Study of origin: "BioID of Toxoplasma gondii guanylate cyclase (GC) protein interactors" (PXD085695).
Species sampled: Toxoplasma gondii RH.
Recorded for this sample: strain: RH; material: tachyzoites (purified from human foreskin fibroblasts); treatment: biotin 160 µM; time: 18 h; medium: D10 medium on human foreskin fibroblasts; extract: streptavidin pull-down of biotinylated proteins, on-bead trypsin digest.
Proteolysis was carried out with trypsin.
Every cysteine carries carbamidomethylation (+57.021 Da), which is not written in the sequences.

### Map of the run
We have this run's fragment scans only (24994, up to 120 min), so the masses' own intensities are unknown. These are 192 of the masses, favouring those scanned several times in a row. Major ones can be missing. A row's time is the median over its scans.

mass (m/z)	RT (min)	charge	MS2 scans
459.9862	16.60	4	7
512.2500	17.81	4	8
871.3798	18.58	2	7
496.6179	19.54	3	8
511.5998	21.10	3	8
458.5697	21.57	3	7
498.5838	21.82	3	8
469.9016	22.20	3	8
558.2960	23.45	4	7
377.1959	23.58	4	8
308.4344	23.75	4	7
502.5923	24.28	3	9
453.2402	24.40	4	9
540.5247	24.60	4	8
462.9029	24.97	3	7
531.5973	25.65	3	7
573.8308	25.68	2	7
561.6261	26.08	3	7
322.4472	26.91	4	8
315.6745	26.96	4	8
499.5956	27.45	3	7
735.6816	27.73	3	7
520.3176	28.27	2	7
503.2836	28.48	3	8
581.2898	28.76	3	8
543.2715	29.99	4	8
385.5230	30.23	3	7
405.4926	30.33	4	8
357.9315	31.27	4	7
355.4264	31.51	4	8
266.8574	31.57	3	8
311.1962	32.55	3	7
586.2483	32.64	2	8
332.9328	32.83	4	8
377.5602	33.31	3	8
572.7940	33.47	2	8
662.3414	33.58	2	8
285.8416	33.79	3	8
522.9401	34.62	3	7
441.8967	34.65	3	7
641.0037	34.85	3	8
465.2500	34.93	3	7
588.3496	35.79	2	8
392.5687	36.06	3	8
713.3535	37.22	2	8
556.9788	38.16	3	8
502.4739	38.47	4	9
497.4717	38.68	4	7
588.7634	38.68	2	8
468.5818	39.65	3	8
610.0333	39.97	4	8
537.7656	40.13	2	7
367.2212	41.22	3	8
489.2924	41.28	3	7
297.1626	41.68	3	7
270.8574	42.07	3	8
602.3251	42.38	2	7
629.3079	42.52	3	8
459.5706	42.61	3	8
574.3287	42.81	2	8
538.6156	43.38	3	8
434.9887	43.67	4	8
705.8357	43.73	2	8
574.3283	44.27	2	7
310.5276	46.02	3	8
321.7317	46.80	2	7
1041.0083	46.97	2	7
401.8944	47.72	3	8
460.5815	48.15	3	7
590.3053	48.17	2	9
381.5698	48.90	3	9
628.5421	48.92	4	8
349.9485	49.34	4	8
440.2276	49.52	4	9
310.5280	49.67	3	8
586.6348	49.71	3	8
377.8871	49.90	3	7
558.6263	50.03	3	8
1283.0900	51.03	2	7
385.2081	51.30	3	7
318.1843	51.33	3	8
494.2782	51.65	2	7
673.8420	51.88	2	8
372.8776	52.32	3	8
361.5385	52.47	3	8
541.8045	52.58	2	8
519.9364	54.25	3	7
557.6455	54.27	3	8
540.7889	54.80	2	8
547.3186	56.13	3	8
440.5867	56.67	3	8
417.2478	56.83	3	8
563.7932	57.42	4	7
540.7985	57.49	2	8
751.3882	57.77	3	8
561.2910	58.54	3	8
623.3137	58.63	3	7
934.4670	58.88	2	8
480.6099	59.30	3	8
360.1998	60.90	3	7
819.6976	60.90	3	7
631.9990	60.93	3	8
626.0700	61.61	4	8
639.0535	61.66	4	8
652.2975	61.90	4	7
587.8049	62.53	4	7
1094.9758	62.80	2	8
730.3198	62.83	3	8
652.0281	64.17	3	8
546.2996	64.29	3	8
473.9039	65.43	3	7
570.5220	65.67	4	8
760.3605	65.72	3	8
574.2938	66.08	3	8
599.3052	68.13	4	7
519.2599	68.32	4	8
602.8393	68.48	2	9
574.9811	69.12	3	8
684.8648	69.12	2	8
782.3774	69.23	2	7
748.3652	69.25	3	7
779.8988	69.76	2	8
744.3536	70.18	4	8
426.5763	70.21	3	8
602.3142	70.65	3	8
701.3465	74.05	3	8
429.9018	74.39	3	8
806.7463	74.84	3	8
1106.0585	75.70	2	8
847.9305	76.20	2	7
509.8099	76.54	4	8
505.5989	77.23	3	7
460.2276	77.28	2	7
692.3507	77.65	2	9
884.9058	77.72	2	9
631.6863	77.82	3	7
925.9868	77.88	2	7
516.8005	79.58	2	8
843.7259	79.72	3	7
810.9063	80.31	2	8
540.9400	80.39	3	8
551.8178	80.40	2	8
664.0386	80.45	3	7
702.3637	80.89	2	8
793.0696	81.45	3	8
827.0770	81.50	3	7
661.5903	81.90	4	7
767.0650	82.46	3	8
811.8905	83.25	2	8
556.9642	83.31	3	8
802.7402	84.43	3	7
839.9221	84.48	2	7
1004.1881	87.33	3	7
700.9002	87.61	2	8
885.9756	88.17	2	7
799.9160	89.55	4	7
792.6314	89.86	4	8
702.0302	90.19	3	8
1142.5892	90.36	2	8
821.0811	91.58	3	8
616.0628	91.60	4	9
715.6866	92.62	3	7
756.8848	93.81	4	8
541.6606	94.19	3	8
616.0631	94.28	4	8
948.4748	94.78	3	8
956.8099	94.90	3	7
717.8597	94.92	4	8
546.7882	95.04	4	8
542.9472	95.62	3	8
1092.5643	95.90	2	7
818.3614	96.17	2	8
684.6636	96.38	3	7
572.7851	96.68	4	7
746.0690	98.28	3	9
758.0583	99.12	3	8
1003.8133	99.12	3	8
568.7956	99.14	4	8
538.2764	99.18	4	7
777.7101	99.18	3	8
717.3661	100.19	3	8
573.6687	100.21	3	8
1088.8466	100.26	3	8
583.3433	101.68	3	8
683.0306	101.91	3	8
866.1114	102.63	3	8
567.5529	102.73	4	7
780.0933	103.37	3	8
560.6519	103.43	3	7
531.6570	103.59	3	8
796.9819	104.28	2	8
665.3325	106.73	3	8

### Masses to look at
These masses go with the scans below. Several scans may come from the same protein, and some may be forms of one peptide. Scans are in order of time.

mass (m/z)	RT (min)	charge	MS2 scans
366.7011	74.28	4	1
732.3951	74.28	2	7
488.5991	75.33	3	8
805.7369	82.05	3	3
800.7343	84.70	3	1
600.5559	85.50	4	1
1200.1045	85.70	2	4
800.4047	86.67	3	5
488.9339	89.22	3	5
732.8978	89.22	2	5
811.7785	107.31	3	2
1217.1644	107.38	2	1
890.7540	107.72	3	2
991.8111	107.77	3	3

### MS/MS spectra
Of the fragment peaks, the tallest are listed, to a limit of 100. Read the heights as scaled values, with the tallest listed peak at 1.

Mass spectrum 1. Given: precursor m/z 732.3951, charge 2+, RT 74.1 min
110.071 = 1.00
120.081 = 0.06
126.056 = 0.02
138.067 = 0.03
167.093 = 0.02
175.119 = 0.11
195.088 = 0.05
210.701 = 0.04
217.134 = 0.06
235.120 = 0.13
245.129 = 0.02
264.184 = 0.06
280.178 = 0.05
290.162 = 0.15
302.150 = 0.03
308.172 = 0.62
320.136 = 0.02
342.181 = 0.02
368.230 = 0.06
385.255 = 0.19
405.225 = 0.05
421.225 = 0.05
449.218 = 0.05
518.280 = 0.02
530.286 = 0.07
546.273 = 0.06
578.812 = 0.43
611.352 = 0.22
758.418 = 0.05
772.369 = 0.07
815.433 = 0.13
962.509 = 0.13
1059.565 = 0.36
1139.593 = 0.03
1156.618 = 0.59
Suggested sequence: IGHPPFGFPEPLR
P(correct): 99%
Source protein: pyruvate carboxylase (TGRH88_026910, A0A7J6K8Z0)
Labelled peaks:
110.071  H immonium
120.081  F immonium
167.093  internal GH-CO
175.119  y(1)
195.088  internal GH
217.134  internal PF-CO
235.120  internal HP
245.129  internal PF
280.178  a(3)
290.162  b(3)-H2O
302.150  internal PFG
308.172  b(3)
342.181  internal PPF
368.230  y(3)-NH3
385.255  y(3)
405.225  b(4)
449.218  internal PFGF
530.286  y(9)²⁺
546.273  internal PPFGF
578.812  y(10)²⁺
611.352  y(5)
758.418  y(6)
962.509  y(8)
1059.565  y(9)
1139.593  y(10)-NH3
1156.618  y(10)

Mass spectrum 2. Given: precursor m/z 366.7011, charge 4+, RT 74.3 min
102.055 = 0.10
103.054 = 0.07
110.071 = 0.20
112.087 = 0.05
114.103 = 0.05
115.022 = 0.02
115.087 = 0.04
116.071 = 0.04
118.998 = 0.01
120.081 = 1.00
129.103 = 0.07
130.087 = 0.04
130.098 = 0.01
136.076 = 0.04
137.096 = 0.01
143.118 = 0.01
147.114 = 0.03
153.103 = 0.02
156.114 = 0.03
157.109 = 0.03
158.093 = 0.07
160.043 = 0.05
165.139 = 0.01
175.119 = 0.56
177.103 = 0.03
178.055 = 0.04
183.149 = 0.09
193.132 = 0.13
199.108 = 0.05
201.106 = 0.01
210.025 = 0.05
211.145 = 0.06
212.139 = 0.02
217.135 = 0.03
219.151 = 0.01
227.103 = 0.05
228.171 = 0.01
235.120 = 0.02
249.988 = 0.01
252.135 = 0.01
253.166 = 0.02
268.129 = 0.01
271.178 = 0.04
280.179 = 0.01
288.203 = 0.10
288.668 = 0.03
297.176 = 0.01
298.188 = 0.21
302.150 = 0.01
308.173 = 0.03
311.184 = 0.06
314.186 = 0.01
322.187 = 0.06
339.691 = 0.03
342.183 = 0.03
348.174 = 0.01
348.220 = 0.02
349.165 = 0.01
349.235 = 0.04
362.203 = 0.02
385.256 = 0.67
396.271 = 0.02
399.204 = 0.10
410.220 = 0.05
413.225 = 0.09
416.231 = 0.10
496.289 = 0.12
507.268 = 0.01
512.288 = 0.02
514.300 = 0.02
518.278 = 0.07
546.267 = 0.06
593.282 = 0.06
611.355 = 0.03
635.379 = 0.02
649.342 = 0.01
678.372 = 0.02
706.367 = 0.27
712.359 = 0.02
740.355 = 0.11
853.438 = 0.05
Same neutral mass as scan 1, at another charge and at about the same time. Shared peaks include scan 1's b(3), y(1), y(3) and y(5).
Suggested sequence: IGHPPFGFPEPLR
P(correct): 99%
Source protein: pyruvate carboxylase (TGRH88_026910, A0A7J6K8Z0)
Labelled peaks:
102.055  E immonium
110.071  H immonium
112.087  R-NH3 immonium
120.081  F immonium
143.118  a(2)
153.103  b(2)-H2O
157.109  y(1)-H2O
158.093  y(1)-NH3
175.119  y(1)
183.149  internal PL-CO
193.132  y(3)²⁺
199.108  internal PE-CO
211.145  internal PL
227.103  internal PE
235.120  internal HP
271.178  y(2)-NH3
280.179  a(3)
288.203  y(2)
297.176  y(5)-H2O²⁺
302.150  internal PFG
308.173  b(3)
342.183  internal PPF
385.256  y(3)
399.204  internal PPFG
496.289  y(4)-H2O
514.300  y(4)
611.355  y(5)
649.342  b(6)
678.372  a(7)
706.367  b(7)
853.438  b(8)

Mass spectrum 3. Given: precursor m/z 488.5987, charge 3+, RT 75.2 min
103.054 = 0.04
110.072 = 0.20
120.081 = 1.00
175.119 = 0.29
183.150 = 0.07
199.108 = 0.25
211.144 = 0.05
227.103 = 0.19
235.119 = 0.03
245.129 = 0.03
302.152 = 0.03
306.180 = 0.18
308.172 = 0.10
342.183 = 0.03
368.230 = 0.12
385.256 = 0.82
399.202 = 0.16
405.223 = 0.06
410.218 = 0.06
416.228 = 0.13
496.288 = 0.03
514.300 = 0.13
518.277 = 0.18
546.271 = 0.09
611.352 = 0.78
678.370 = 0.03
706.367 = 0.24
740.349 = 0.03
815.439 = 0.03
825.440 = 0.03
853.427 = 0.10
Same neutral mass as scan 2, in a different charge state. Shared peaks include that scan's b(3), b(7), b(8), y(1), y(3), y(4) and y(5).
Suggested sequence: IGHPPFGFPEPLR
P(correct): 99%
Source protein: pyruvate carboxylase (TGRH88_026910, A0A7J6K8Z0)
Labelled peaks:
110.072  H immonium
120.081  F immonium
175.119  y(1)
183.150  internal PL-CO
199.108  internal PE-CO
211.144  internal PL
227.103  internal PE
235.119  internal HP
245.129  internal PF
302.152  internal PFG
306.180  y(5)²⁺
308.172  b(3)
342.183  internal PPF
368.230  y(3)-NH3
385.256  y(3)
399.202  internal PPFG
405.223  b(4)
496.288  y(4)-H2O
514.300  y(4)
546.271  internal PPFGF
611.352  y(5)
678.370  a(7)
706.367  b(7)
815.439  y(7)
825.440  a(8)
853.427  b(8)

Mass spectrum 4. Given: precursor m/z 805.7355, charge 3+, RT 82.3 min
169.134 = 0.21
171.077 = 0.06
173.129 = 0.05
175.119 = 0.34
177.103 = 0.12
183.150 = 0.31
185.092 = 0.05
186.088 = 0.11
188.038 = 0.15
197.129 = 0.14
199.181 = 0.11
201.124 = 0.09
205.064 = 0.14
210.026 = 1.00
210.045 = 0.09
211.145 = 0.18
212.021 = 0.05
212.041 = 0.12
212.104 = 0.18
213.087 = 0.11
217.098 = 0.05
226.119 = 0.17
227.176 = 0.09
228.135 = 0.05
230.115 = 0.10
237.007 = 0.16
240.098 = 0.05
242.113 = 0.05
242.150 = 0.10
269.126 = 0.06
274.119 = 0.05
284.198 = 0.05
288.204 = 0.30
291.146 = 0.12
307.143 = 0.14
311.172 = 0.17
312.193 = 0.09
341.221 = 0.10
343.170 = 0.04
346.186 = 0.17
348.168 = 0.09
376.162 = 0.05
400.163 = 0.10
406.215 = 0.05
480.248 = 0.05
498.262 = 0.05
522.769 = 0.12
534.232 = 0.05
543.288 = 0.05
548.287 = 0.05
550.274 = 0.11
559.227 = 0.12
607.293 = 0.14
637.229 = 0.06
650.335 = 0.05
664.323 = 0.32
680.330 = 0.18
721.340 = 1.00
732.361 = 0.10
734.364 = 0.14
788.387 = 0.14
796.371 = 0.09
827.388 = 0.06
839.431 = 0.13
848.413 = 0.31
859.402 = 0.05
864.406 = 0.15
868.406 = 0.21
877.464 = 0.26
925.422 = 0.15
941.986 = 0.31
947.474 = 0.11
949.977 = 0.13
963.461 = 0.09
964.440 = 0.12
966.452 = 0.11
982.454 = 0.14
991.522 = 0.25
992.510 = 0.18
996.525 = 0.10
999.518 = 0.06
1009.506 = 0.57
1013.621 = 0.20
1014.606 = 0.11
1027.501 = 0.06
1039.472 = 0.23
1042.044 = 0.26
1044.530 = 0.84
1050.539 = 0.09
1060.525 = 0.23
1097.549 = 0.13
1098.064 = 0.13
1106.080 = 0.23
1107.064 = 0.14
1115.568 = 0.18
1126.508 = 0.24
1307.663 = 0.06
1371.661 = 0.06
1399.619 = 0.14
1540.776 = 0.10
Suggested sequence: GM(+15.99)QTVEGRPGASLAPVNWMEIR
P(correct): 99%
Source protein: pyruvate carboxylase (TGRH88_026910, A0A7J6K8Z0)
Labelled peaks:
175.119  y(1)
205.064  b(2)
226.119  internal PGA
269.126  b(3)-CH4SO
288.204  y(2)
311.172  internal PVN
522.769  y(8)²⁺
548.287  y(4)
734.364  y(5)
848.413  y(6)
877.464  y(16)²⁺
941.986  y(17)²⁺
947.474  y(7)
991.522  y(18)²⁺
1027.501  y(8)-NH3
1042.044  y(19)²⁺
1044.530  y(8)
1097.549  y(9)-H2O
1106.080  y(20)²⁺
1115.568  y(9)
1371.661  b(14)

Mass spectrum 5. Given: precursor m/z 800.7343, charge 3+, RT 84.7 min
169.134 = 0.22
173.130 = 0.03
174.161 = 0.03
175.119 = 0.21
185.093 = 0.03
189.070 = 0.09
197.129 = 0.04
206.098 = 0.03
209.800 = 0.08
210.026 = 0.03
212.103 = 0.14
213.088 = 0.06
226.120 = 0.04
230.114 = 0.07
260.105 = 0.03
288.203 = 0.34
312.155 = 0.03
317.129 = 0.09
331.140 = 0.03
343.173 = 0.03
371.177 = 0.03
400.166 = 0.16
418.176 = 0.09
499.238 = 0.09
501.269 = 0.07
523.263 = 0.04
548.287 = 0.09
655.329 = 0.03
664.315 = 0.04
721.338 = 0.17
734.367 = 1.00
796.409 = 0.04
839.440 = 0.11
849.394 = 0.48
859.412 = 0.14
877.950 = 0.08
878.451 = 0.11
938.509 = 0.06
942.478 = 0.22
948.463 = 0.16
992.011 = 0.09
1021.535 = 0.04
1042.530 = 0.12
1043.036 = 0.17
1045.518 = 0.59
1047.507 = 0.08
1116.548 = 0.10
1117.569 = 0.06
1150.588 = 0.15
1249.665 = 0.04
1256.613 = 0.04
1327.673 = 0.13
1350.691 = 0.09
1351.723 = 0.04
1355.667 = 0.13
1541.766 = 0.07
Compared with scan 4, this peptide measures about 15.00 Da lighter. Shared peaks include scan 4's y(1), y(2), y(4) and y(5).
Suggested sequence: GMQTVEGRPGASLAPVN(+0.98)WMEIR
P(correct): 99%
Source protein: pyruvate carboxylase (TGRH88_026910, A0A7J6K8Z0)
Labelled peaks:
169.134  internal PV-CO
175.119  y(1)
189.070  b(2)
197.129  internal PV
212.103  internal QT-H2O
226.120  internal PGA
230.114  internal QT
260.105  internal MQ
288.203  y(2)
312.155  internal PVN(+0.98)
317.129  b(3)
343.173  internal EGR
400.166  b(4)-H2O
418.176  b(4)
499.238  b(5)-H2O
523.263  y(8)²⁺
548.287  y(4)
734.367  y(5)
849.394  y(6)
859.412  b(8)
877.950  y(16)²⁺
878.451  y(16)²⁺ isotope
942.478  y(17)²⁺
948.463  y(7)
992.011  y(18)²⁺
1042.530  y(19)²⁺
1043.036  y(19)²⁺ isotope
1045.518  y(8)
1116.548  y(9)
1327.673  a(14)
1355.667  b(14)

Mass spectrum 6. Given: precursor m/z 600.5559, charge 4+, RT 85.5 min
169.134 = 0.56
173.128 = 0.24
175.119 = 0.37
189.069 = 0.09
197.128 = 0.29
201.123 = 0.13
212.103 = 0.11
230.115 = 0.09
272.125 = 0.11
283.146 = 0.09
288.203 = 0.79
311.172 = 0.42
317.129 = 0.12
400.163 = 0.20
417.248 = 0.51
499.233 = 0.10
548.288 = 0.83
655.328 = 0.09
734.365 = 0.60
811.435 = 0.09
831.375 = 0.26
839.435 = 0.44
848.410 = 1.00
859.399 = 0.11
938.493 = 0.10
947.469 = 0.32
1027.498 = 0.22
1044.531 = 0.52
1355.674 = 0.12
Compared with scan 5, the neutral mass is about 0.99 Da lighter. Recurring here: that scan's b(2), b(3), b(8), b(14), y(1), y(2), y(4) and y(5). Shifted by that mass: scan 5's y(6) to 848.410, y(7) to 947.469, y(8) to 1044.531.
Suggested sequence: GMQTVEGRPGASLAPVNWMEIR
P(correct): 99%
Source protein: pyruvate carboxylase (TGRH88_026910, A0A7J6K8Z0)
Labelled peaks:
169.134  internal PV-CO
173.128  internal TV-CO
175.119  y(1)
189.069  b(2)
197.128  internal PV
201.123  internal TV
212.103  internal QT-H2O
230.115  internal QT
288.203  y(2)
311.172  internal PVN
317.129  b(3)
400.163  b(4)-H2O
417.248  y(3)
499.233  b(5)-H2O
548.288  y(4)
734.365  y(5)
831.375  y(6)-NH3
848.410  y(6)
859.399  b(8)
947.469  y(7)
1027.498  y(8)-NH3
1044.531  y(8)
1355.674  b(14)

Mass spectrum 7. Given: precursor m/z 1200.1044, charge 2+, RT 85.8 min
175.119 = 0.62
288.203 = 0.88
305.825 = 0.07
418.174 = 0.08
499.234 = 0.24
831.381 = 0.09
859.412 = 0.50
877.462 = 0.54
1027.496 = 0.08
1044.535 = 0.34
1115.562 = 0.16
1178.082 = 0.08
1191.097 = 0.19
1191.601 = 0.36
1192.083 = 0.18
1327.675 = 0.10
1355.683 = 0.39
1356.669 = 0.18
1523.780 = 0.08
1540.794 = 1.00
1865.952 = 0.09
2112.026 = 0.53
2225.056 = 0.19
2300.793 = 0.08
The same neutral mass as scan 6, in a different charge state and at about the same time. The peaks in common include scan 6's b(8), b(14), y(1), y(2) and y(8).
Suggested sequence: GMQTVEGRPGASLAPVNWMEIR
P(correct): 90%
Source protein: pyruvate carboxylase (TGRH88_026910, A0A7J6K8Z0)
Labelled peaks:
175.119  y(1)
288.203  y(2)
418.174  b(4)
499.234  b(5)-H2O
831.381  y(6)-NH3
859.412  b(8)
877.462  y(16)²⁺
1027.496  y(8)-NH3
1044.535  y(8)
1115.562  y(9)
1191.097  precursor-H2O²⁺
1191.601  precursor-NH3²⁺
1327.675  a(14)
1355.683  b(14)
1523.780  y(14)-NH3
1540.794  y(14)
1865.952  y(17)-NH3
2112.026  b(20)
2225.056  b(21)

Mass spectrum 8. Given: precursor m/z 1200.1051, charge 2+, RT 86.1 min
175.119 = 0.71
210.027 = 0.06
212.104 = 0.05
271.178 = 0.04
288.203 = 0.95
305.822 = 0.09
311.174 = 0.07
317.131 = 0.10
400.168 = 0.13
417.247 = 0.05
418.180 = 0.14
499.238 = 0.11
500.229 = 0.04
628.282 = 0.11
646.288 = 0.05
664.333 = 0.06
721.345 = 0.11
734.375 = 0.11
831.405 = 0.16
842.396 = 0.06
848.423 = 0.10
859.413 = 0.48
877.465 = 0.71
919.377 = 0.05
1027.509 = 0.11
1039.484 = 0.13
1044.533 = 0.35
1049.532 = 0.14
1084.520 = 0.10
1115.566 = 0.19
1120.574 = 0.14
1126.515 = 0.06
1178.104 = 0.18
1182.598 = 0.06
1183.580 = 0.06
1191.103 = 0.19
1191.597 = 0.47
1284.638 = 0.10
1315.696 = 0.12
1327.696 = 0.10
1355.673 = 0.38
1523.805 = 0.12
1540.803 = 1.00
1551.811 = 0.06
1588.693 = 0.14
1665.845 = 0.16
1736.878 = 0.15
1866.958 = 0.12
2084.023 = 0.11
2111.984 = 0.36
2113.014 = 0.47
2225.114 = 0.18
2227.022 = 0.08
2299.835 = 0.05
The same neutral mass as scan 6, at another charge. The peaks in common include that scan's b(8), b(14), y(1), y(2), y(3), y(5), y(6) and y(8).
Suggested sequence: GMQTVEGRPGASLAPVNWMEIR
P(correct): 99%
Source protein: pyruvate carboxylase (TGRH88_026910, A0A7J6K8Z0)
Labelled peaks:
175.119  y(1)
271.178  y(2)-NH3
288.203  y(2)
311.174  internal PVN
317.131  b(3)
400.168  b(4)-H2O
417.247  y(3)
418.180  b(4)
499.238  b(5)-H2O
628.282  b(6)-H2O
646.288  b(6)
734.375  y(5)
842.396  b(8)-NH3
848.423  y(6)
859.413  b(8)
877.465  y(16)²⁺
1027.509  y(8)-NH3
1044.533  y(8)
1084.520  b(11)
1115.566  y(9)
1191.103  precursor-H2O²⁺
1191.597  precursor-NH3²⁺
1284.638  b(13)
1315.696  y(11)
1355.673  b(14)
1523.805  a(16)
1540.803  y(14)
1551.811  b(16)
1665.845  b(17)
1736.878  y(16)-NH3
2084.023  a(20)
2111.984  b(20)
2225.114  b(21)

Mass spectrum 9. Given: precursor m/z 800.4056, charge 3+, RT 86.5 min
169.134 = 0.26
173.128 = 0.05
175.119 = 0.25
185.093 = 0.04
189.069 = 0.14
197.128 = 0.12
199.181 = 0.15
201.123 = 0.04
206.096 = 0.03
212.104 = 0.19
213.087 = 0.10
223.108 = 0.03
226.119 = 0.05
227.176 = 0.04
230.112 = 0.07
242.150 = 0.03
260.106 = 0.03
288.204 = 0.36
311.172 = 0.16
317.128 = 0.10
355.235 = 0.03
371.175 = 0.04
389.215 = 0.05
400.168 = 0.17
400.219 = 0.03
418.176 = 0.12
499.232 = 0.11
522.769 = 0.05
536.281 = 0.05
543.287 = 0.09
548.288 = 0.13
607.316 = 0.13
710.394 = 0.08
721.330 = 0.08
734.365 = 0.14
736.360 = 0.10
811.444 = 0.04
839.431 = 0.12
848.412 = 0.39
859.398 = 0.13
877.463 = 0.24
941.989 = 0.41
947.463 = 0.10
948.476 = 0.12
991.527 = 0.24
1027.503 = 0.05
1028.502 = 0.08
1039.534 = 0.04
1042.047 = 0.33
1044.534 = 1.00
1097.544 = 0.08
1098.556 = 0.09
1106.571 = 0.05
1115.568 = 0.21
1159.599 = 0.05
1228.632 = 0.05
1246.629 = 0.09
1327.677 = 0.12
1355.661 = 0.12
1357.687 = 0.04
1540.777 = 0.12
Same neutral mass as scan 6, at another charge. Recurring here: that scan's b(14), y(1), y(2), y(4), y(5), y(6), y(7) and y(8).
Suggested sequence: GMQTVEGRPGASLAPVNWMEIR
P(correct): 99%
Source protein: pyruvate carboxylase (TGRH88_026910, A0A7J6K8Z0)
Labelled peaks:
169.134  internal PV-CO
173.128  internal TV-CO
175.119  y(1)
189.069  b(2)
197.128  internal PV
201.123  internal TV
212.104  internal QT-H2O
226.119  internal PGA
230.112  internal QT
260.106  internal MQ
288.204  y(2)
311.172  internal PVN
317.128  b(3)
400.168  b(4)-H2O
400.219  y(3)-NH3
418.176  b(4)
499.232  b(5)-H2O
522.769  y(8)²⁺
548.288  y(4)
734.365  y(5)
848.412  y(6)
859.398  b(8)
877.463  y(16)²⁺
941.989  y(17)²⁺
947.463  y(7)
991.527  y(18)²⁺
1027.503  y(8)-NH3
1042.047  y(19)²⁺
1044.534  y(8)
1097.544  y(9)-H2O
1098.556  y(9)-NH3
1115.568  y(9)
1327.677  a(14)
1355.661  b(14)
1540.777  y(14)

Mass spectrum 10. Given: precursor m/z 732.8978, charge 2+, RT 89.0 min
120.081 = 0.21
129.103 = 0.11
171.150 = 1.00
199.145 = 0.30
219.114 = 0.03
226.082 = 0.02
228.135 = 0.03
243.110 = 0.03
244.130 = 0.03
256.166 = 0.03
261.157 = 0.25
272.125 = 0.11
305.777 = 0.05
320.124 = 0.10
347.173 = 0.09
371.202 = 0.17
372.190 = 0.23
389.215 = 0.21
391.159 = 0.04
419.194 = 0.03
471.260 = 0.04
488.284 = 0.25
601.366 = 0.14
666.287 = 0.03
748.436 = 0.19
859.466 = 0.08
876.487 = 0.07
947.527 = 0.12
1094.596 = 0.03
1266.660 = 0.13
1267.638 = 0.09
Suggested sequence: VVGDFAQFLVQNK
P(correct): 99%
Source protein: pyruvate carboxylase (TGRH88_026910, A0A7J6K8Z0)
Labelled peaks:
120.081  F immonium
129.103  y(1)-H2O
171.150  a(2)
199.145  b(2)
219.114  internal FA
228.135  internal VQ
243.110  internal QN
244.130  y(2)-NH3
256.166  b(3)
261.157  y(2)
272.125  internal VGD
320.124  internal GDF
347.173  internal FAQ
371.202  y(3)-H2O
372.190  y(3)-NH3
389.215  y(3)
391.159  internal GDFA
419.194  internal VGDF
471.260  y(4)-NH3
488.284  y(4)
601.366  y(5)
748.436  y(6)
859.466  y(7)-NH3
876.487  y(7)
947.527  y(8)
1094.596  y(9)
1266.660  y(11)

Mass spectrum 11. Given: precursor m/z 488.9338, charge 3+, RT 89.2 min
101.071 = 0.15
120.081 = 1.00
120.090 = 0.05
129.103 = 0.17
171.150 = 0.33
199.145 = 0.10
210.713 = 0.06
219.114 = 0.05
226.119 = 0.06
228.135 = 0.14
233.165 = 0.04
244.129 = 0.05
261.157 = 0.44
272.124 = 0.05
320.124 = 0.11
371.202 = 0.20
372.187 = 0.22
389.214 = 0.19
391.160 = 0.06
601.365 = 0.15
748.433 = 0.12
Same neutral mass as scan 10, at another charge and at about the same time. Recurring here: that scan's b(2), y(2), y(3), y(5) and y(6).
Suggested sequence: VVGDFAQFLVQNK
P(correct): 90%
Source protein: pyruvate carboxylase (TGRH88_026910, A0A7J6K8Z0)
Labelled peaks:
101.071  Q immonium
120.081  F immonium
129.103  y(1)-H2O
171.150  a(2)
199.145  b(2)
219.114  internal FA
228.135  internal VQ
244.129  y(2)-NH3
261.157  y(2)
272.124  internal VGD
320.124  internal GDF
371.202  y(3)-H2O
372.187  y(3)-NH3
389.214  y(3)
391.160  internal GDFA
601.365  y(5)
748.433  y(6)

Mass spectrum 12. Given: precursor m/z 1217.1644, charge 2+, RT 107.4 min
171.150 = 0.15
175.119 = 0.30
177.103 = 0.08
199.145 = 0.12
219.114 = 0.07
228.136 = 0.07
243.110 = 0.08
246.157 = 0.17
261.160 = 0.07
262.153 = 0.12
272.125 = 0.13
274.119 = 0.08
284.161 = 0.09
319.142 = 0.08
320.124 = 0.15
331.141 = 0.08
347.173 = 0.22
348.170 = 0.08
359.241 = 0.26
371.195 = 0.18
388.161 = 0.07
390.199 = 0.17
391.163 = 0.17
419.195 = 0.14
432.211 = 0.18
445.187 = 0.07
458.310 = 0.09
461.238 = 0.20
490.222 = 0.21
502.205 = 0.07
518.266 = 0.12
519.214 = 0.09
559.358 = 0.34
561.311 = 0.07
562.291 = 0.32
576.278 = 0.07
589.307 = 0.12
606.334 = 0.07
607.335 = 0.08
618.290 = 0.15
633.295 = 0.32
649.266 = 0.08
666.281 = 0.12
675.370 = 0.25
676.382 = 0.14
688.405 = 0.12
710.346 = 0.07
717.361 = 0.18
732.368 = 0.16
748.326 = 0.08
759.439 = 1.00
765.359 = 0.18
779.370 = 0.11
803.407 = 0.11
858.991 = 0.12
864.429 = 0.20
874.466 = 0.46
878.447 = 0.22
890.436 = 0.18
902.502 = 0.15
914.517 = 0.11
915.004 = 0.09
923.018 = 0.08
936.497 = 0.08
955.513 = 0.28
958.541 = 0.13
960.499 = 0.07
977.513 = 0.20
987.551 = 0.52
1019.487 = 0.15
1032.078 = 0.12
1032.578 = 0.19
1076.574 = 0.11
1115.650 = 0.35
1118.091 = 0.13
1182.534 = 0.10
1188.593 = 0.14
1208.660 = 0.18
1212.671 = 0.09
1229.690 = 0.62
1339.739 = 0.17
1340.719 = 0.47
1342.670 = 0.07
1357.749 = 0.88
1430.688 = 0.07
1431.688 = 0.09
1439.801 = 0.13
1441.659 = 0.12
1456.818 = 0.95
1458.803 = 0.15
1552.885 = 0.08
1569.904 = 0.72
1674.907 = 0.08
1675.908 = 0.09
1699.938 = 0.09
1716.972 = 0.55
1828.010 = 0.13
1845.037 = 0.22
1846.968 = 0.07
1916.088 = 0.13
Compared with scan 10, the neutral mass is about 968.53 Da heavier. Recurring here: scan 10's b(2). Shifted by that mass: that scan's y(2) to 1229.690 (y(11) here), y(3) to 1357.749 (y(12) here), y(4) to 1456.818 (y(13) here), y(5) to 1569.904 (y(14) here), y(6) to 1716.972 (y(15) here).
Suggested sequence: VVGDFAQFLVQNKLDAETVLAR
P(correct): 99%
Source protein: pyruvate carboxylase (TGRH88_026910, A0A7J6K8Z0)
Labelled peaks:
171.150  a(2)
175.119  y(1)
199.145  b(2)
219.114  internal FA
228.136  internal VQ
243.110  internal QN
246.157  y(2)
261.160  internal FL
272.125  internal VGD
320.124  internal GDF
347.173  internal FAQ
359.241  y(3)
371.195  b(4)
391.163  internal GDFA
419.195  internal VGDF
458.310  y(4)
518.266  b(5)
559.358  y(5)
589.307  b(6)
688.405  y(6)
717.361  b(7)
759.439  y(7)
858.991  y(15)²⁺
864.429  b(8)
874.466  y(8)
923.018  y(16)²⁺
958.541  y(17)²⁺
977.513  b(9)
987.551  y(9)
1032.078  y(18)²⁺
1032.578  y(18)²⁺ isotope
1076.574  b(10)
1115.650  y(10)
1118.091  y(20)²⁺
1208.660  precursor-NH3²⁺
1212.671  y(11)-NH3
1229.690  y(11)
1339.739  y(12)-H2O
1340.719  y(12)-NH3
1357.749  y(12)
1439.801  y(13)-NH3
1456.818  y(13)
1552.885  y(14)-NH3
1569.904  y(14)
1674.907  b(15)
1675.908  b(15) isotope
1699.938  y(15)-NH3
1716.972  y(15)
1828.010  y(16)-NH3
1845.037  y(16)
1916.088  y(17)

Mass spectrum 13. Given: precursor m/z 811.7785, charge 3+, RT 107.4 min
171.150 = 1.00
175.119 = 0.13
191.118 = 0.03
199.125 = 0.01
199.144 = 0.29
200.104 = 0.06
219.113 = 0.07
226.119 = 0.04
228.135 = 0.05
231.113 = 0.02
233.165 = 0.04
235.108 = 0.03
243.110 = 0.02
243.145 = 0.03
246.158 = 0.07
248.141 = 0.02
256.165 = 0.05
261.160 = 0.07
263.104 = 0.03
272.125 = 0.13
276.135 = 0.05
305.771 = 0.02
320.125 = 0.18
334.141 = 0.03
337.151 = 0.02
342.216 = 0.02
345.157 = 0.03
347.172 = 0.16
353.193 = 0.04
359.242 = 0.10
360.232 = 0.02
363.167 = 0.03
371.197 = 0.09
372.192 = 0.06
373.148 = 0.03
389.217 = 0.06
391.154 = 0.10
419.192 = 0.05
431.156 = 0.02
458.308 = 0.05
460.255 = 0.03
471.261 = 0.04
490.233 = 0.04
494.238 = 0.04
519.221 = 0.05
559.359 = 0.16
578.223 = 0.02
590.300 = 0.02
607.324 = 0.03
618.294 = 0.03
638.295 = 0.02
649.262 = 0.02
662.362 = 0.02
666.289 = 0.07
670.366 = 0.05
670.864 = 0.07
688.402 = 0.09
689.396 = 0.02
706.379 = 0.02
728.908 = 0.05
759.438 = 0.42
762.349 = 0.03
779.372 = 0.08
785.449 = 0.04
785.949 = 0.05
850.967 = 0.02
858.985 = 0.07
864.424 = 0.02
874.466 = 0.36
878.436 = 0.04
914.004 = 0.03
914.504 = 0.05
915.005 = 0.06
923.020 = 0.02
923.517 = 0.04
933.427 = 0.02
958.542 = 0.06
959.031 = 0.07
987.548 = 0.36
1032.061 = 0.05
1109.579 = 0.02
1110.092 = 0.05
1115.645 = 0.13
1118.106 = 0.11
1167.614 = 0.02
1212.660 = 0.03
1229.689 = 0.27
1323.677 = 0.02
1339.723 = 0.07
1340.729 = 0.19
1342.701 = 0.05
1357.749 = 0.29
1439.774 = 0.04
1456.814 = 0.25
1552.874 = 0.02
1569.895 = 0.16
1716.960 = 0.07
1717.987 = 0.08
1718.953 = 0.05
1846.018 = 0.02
The same neutral mass as scan 12, at another charge and at about the same time. Recurring here: scan 12's y(13), y(14), y(15), y(15)²⁺, y(16)²⁺, y(17)²⁺, y(18)²⁺ and y(20)²⁺.
Suggested sequence: VVGDFAQFLVQNKLDAETVLAR
P(correct): 99%
Source protein: pyruvate carboxylase (TGRH88_026910, A0A7J6K8Z0)
Labelled peaks:
171.150  a(2)
175.119  y(1)
191.118  internal FA-CO
199.144  b(2)
200.104  internal AQ
219.113  internal FA
228.135  internal VQ
233.165  internal FL-CO
235.108  internal DF-CO
243.110  internal QN
243.145  internal NK
246.158  y(2)
248.141  internal QF-CO
256.165  b(3)
261.160  internal FL
263.104  internal DF
272.125  internal VGD
276.135  internal QF
320.125  internal GDF
334.141  internal DFA
342.216  y(3)-NH3
347.172  internal FAQ
359.242  y(3)
360.232  internal FLV
371.197  b(4)
389.217  internal QFL
419.192  internal VGDF
458.308  y(4)
460.255  internal AQFL
494.238  internal FAQF
559.359  y(5)
670.366  y(12)-H2O²⁺
670.864  y(12)-NH3²⁺
688.402  y(6)
728.908  y(13)²⁺
759.438  y(7)
785.449  y(14)²⁺
785.949  y(14)²⁺ isotope
858.985  y(15)²⁺
864.424  b(8)
874.466  y(8)
914.004  y(16)-H2O²⁺
914.504  y(16)-NH3²⁺
915.005  y(16)-NH3²⁺ isotope
923.020  y(16)²⁺
923.517  y(16)²⁺ isotope
958.542  y(17)²⁺
987.548  y(9)
1032.061  y(18)²⁺
1109.579  y(20)-NH3²⁺
1115.645  y(10)
1118.106  y(20)²⁺
1167.614  y(21)²⁺
1212.660  y(11)-NH3
1229.689  y(11)
1339.723  y(12)-H2O
1340.729  y(12)-NH3
1357.749  y(12)
1439.774  y(13)-NH3
1456.814  y(13)
1552.874  y(14)-NH3
1569.895  y(14)
1716.960  y(15)

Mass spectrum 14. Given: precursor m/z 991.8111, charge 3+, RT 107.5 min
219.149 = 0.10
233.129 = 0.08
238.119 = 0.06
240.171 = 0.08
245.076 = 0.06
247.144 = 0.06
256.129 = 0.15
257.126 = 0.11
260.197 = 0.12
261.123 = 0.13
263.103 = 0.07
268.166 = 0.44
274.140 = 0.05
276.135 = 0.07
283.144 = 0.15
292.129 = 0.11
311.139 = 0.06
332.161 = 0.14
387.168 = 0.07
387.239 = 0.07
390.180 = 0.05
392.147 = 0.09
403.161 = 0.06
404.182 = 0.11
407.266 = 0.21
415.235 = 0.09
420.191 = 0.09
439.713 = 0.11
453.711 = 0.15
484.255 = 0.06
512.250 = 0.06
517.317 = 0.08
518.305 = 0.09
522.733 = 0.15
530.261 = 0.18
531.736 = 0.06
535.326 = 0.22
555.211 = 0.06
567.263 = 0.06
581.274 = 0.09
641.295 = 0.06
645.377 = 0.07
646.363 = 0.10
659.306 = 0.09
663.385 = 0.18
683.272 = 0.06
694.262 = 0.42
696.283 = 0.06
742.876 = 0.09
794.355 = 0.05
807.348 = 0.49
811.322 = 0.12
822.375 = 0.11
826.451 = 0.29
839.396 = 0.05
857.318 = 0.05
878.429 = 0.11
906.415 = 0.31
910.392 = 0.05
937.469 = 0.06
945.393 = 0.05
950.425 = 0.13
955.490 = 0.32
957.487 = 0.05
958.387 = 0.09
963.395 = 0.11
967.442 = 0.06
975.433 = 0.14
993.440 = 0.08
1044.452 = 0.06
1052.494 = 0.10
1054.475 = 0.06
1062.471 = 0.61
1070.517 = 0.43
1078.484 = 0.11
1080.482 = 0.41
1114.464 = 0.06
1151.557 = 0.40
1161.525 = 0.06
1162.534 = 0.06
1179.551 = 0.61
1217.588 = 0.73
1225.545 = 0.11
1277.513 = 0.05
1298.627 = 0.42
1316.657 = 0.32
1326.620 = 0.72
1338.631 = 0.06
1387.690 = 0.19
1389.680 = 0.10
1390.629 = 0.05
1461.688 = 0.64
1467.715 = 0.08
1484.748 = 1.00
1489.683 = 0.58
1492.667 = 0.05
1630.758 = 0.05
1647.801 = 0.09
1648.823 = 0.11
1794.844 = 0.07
Suggested sequence: FRDCDLVSSVFYPAVFDEYQQFLK
P(correct): 99%
Source protein: pyruvate carboxylase (TGRH88_026910, A0A7J6K8Z0)
Labelled peaks:
219.149  internal VF-CO
233.129  internal YP-CO
245.076  internal DE
247.144  internal VF
256.129  internal VSS-H2O
257.126  internal QQ
260.197  y(2)
261.123  internal YP
263.103  internal FD
268.166  y(4)²⁺
274.140  internal VSS
276.135  internal QF
283.144  internal FY-CO
292.129  internal YQ
311.139  internal FY
332.161  internal YPA
392.147  internal FDE
407.266  y(3)
415.235  internal PAVF
420.191  internal YQQ
453.711  b(7)²⁺
517.317  y(4)-H2O
530.261  internal PAVFD
531.736  b(9)-H2O²⁺
535.326  y(4)
555.211  internal FDEY
581.274  b(10)-H2O²⁺
646.363  y(5)-NH3
659.306  internal PAVFDE
663.385  y(5)
694.262  b(5)
742.876  y(12)²⁺
807.348  b(6)
826.451  y(6)
906.415  b(7)
955.490  y(7)
975.433  b(8)-H2O
993.440  b(8)
1062.471  b(9)-H2O
1070.517  y(8)
1080.482  b(9)
1151.557  a(10)
1162.534  b(10)-NH3
1179.551  b(10)
1217.588  y(9)
1298.627  a(11)
1316.657  y(10)
1326.620  b(11)
1387.690  y(11)
1461.688  a(12)
1467.715  y(12)-NH3
1484.748  y(12)
1489.683  b(12)
1647.801  y(13)

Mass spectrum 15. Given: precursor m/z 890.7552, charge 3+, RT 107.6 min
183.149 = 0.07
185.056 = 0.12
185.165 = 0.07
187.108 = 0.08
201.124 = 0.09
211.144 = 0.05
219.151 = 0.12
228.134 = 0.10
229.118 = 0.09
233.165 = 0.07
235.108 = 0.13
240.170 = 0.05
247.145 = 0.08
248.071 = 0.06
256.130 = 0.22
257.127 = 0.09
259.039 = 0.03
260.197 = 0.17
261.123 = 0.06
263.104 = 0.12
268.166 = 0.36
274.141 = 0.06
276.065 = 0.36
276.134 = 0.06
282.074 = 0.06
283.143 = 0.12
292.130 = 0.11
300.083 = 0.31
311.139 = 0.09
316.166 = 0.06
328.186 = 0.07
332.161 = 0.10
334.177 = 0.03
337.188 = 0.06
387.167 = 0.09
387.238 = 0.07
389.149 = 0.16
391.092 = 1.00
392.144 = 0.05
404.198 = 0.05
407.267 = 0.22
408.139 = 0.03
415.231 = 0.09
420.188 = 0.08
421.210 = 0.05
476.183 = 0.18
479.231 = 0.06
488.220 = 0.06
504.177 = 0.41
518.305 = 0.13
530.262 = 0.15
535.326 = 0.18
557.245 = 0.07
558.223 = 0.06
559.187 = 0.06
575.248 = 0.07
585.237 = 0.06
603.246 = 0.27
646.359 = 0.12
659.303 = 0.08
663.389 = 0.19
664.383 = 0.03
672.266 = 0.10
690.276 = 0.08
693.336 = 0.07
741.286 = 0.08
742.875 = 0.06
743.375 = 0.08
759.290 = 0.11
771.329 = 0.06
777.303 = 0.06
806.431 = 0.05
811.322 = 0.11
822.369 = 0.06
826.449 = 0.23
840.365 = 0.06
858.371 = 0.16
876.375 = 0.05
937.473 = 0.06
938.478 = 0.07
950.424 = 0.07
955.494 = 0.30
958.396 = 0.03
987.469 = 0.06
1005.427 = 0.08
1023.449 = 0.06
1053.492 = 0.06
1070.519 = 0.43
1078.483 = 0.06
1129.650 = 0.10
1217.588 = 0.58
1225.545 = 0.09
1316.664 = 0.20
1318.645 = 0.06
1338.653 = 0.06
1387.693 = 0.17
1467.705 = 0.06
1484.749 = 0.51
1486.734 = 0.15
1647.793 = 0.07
Against scan 14, this peptide measures about 303.17 Da lighter. The peaks in common include scan 14's y(6), y(7), y(8), y(9), y(10), y(11), y(12) and y(12)²⁺. Shifted by that mass: scan 14's b(5) to 391.092 (b(3) here), b(6) to 504.177 (b(4) here), b(7) to 603.246 (b(5) here), b(8) to 690.276 (b(6) here), b(9) to 777.303 (b(7) here).
Suggested sequence: DCDLVSSVFYPAVFDEYQQFLK
P(correct): 99%
Source protein: pyruvate carboxylase (TGRH88_026910, A0A7J6K8Z0)
Labelled peaks:
187.108  internal VS
201.124  internal DL-CO
219.151  internal VF-CO
229.118  internal DL
235.108  internal FD-CO
247.145  internal VF
248.071  a(2)
256.130  internal VSS-H2O
257.127  internal QQ
260.197  y(2)
261.123  internal YP
263.104  internal FD
268.166  y(4)²⁺
274.141  internal VSS
276.065  b(2)
276.134  internal QF
283.143  internal FY-CO
292.130  internal YQ
311.139  internal FY
316.166  internal SVF-H2O
328.186  internal DLV
332.161  internal YPA
334.177  internal SVF
389.149  internal CDL
391.092  b(3)
392.144  internal FDE
407.267  y(3)
408.139  internal DEY
420.188  internal YQQ
421.210  internal SSVF
476.183  a(4)
479.231  internal FYPA
488.220  internal CDLV
504.177  b(4)
530.262  internal PAVFD
535.326  y(4)
575.248  a(5)
585.237  b(5)-H2O
603.246  b(5)
646.359  y(5)-NH3
659.303  internal PAVFDE
663.389  y(5)
672.266  b(6)-H2O
690.276  b(6)
742.875  y(12)²⁺
743.375  y(12)²⁺ isotope
777.303  b(7)
826.449  y(6)
858.371  b(8)-H2O
876.375  b(8)
937.473  y(7)-H2O
938.478  y(7)-H2O isotope
955.494  y(7)
1005.427  b(9)-H2O
1023.449  b(9)
1053.492  y(8)-NH3
1070.519  y(8)
1217.588  y(9)
1316.664  y(10)
1387.693  y(11)
1484.749  y(12)

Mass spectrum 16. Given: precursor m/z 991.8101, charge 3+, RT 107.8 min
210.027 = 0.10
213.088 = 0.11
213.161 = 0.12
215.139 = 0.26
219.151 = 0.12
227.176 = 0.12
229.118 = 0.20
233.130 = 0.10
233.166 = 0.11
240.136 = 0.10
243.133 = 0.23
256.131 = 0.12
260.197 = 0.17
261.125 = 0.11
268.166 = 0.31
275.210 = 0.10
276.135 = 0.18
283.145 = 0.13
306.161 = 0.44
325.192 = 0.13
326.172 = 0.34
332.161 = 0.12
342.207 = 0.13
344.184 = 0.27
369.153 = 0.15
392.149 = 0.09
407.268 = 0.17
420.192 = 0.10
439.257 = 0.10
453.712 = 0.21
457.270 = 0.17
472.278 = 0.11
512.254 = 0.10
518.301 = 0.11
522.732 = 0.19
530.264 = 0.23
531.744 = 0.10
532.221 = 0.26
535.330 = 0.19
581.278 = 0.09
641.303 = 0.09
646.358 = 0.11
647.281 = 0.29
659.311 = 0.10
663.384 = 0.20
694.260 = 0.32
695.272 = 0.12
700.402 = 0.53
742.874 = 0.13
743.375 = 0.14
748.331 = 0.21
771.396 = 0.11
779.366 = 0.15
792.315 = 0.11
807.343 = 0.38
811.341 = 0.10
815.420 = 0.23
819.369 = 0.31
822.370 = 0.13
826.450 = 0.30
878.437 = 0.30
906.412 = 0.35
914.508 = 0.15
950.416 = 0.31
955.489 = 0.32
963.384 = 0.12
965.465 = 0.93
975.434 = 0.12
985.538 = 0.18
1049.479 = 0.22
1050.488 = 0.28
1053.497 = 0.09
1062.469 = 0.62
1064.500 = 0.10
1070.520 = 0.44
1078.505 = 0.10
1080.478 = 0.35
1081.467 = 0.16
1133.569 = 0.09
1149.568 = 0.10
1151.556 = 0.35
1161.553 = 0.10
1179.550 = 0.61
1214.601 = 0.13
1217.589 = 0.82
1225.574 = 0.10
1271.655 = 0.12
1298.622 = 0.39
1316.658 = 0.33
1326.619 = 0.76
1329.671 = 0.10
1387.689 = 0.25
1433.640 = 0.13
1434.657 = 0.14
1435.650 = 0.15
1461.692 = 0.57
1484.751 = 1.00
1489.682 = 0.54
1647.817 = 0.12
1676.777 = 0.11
The same precursor as scan 14 and at about the same time. Recurring here: scan 14's y(7), y(8), y(9), y(10), y(11), y(12), y(12)²⁺ and y(13).
Suggested sequence: FRDCDLVSSVFYPAVFDEYQQFLK
P(correct): 99%
Source protein: pyruvate carboxylase (TGRH88_026910, A0A7J6K8Z0)
Labelled peaks:
213.161  internal LV
229.118  internal DL
233.130  internal YP-CO
260.197  y(2)
261.125  internal YP
268.166  y(4)²⁺
276.135  internal QF
332.161  internal YPA
392.149  internal FDE
407.268  y(3)
420.192  internal YQQ
453.712  b(7)²⁺
518.301  y(4)-NH3
530.264  internal PAVFD
531.744  b(9)-H2O²⁺
535.330  y(4)
581.278  b(10)-H2O²⁺
646.358  y(5)-NH3
663.384  y(5)
694.260  b(5)
742.874  y(12)²⁺
743.375  y(12)²⁺ isotope
807.343  b(6)
826.450  y(6)
906.412  b(7)
955.489  y(7)
975.434  b(8)-H2O
1053.497  y(8)-NH3
1062.469  b(9)-H2O
1070.520  y(8)
1080.478  b(9)
1151.556  a(10)
1161.553  b(10)-H2O
1179.550  b(10)
1217.589  y(9)
1298.622  a(11)
1316.658  y(10)
1326.619  b(11)
1387.689  y(11)
1461.692  a(12)
1484.751  y(12)
1489.682  b(12)
1647.817  y(13)

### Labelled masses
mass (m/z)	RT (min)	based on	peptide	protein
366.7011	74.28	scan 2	IGHPPFGFPEPLR	pyruvate carboxylase (A0A7J6K8Z0)
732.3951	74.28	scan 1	IGHPPFGFPEPLR	pyruvate carboxylase (A0A7J6K8Z0)
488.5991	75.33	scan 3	IGHPPFGFPEPLR	pyruvate carboxylase (A0A7J6K8Z0)
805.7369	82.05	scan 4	GM(+15.99)QTVEGRPGASLAPVNWMEIR	pyruvate carboxylase (A0A7J6K8Z0)
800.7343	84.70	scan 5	GMQTVEGRPGASLAPVN(+0.98)WMEIR	pyruvate carboxylase (A0A7J6K8Z0)
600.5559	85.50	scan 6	GMQTVEGRPGASLAPVNWMEIR	pyruvate carboxylase (A0A7J6K8Z0)
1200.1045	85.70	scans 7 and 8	GMQTVEGRPGASLAPVNWMEIR	pyruvate carboxylase (A0A7J6K8Z0)
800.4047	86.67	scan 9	GMQTVEGRPGASLAPVNWMEIR	pyruvate carboxylase (A0A7J6K8Z0)
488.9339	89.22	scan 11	VVGDFAQFLVQNK	pyruvate carboxylase (A0A7J6K8Z0)
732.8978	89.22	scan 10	VVGDFAQFLVQNK	pyruvate carboxylase (A0A7J6K8Z0)
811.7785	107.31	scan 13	VVGDFAQFLVQNKLDAETVLAR	pyruvate carboxylase (A0A7J6K8Z0)
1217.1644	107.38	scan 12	VVGDFAQFLVQNKLDAETVLAR	pyruvate carboxylase (A0A7J6K8Z0)
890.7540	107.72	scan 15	DCDLVSSVFYPAVFDEYQQFLK	pyruvate carboxylase (A0A7J6K8Z0)
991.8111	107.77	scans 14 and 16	FRDCDLVSSVFYPAVFDEYQQFLK	pyruvate carboxylase (A0A7J6K8Z0)

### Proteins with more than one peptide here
- Scans 1, 2, 3, 4, 5, 6, 7, 8, 9, 10, 11, 12, 13, 14, 15 and 16: 6 peptides of pyruvate carboxylase (TGRH88_026910, A0A7J6K8Z0). These scans cover residues 1127-1148, 1166-1178, 1184-1205 and 1216-1239 of its 1391 residues.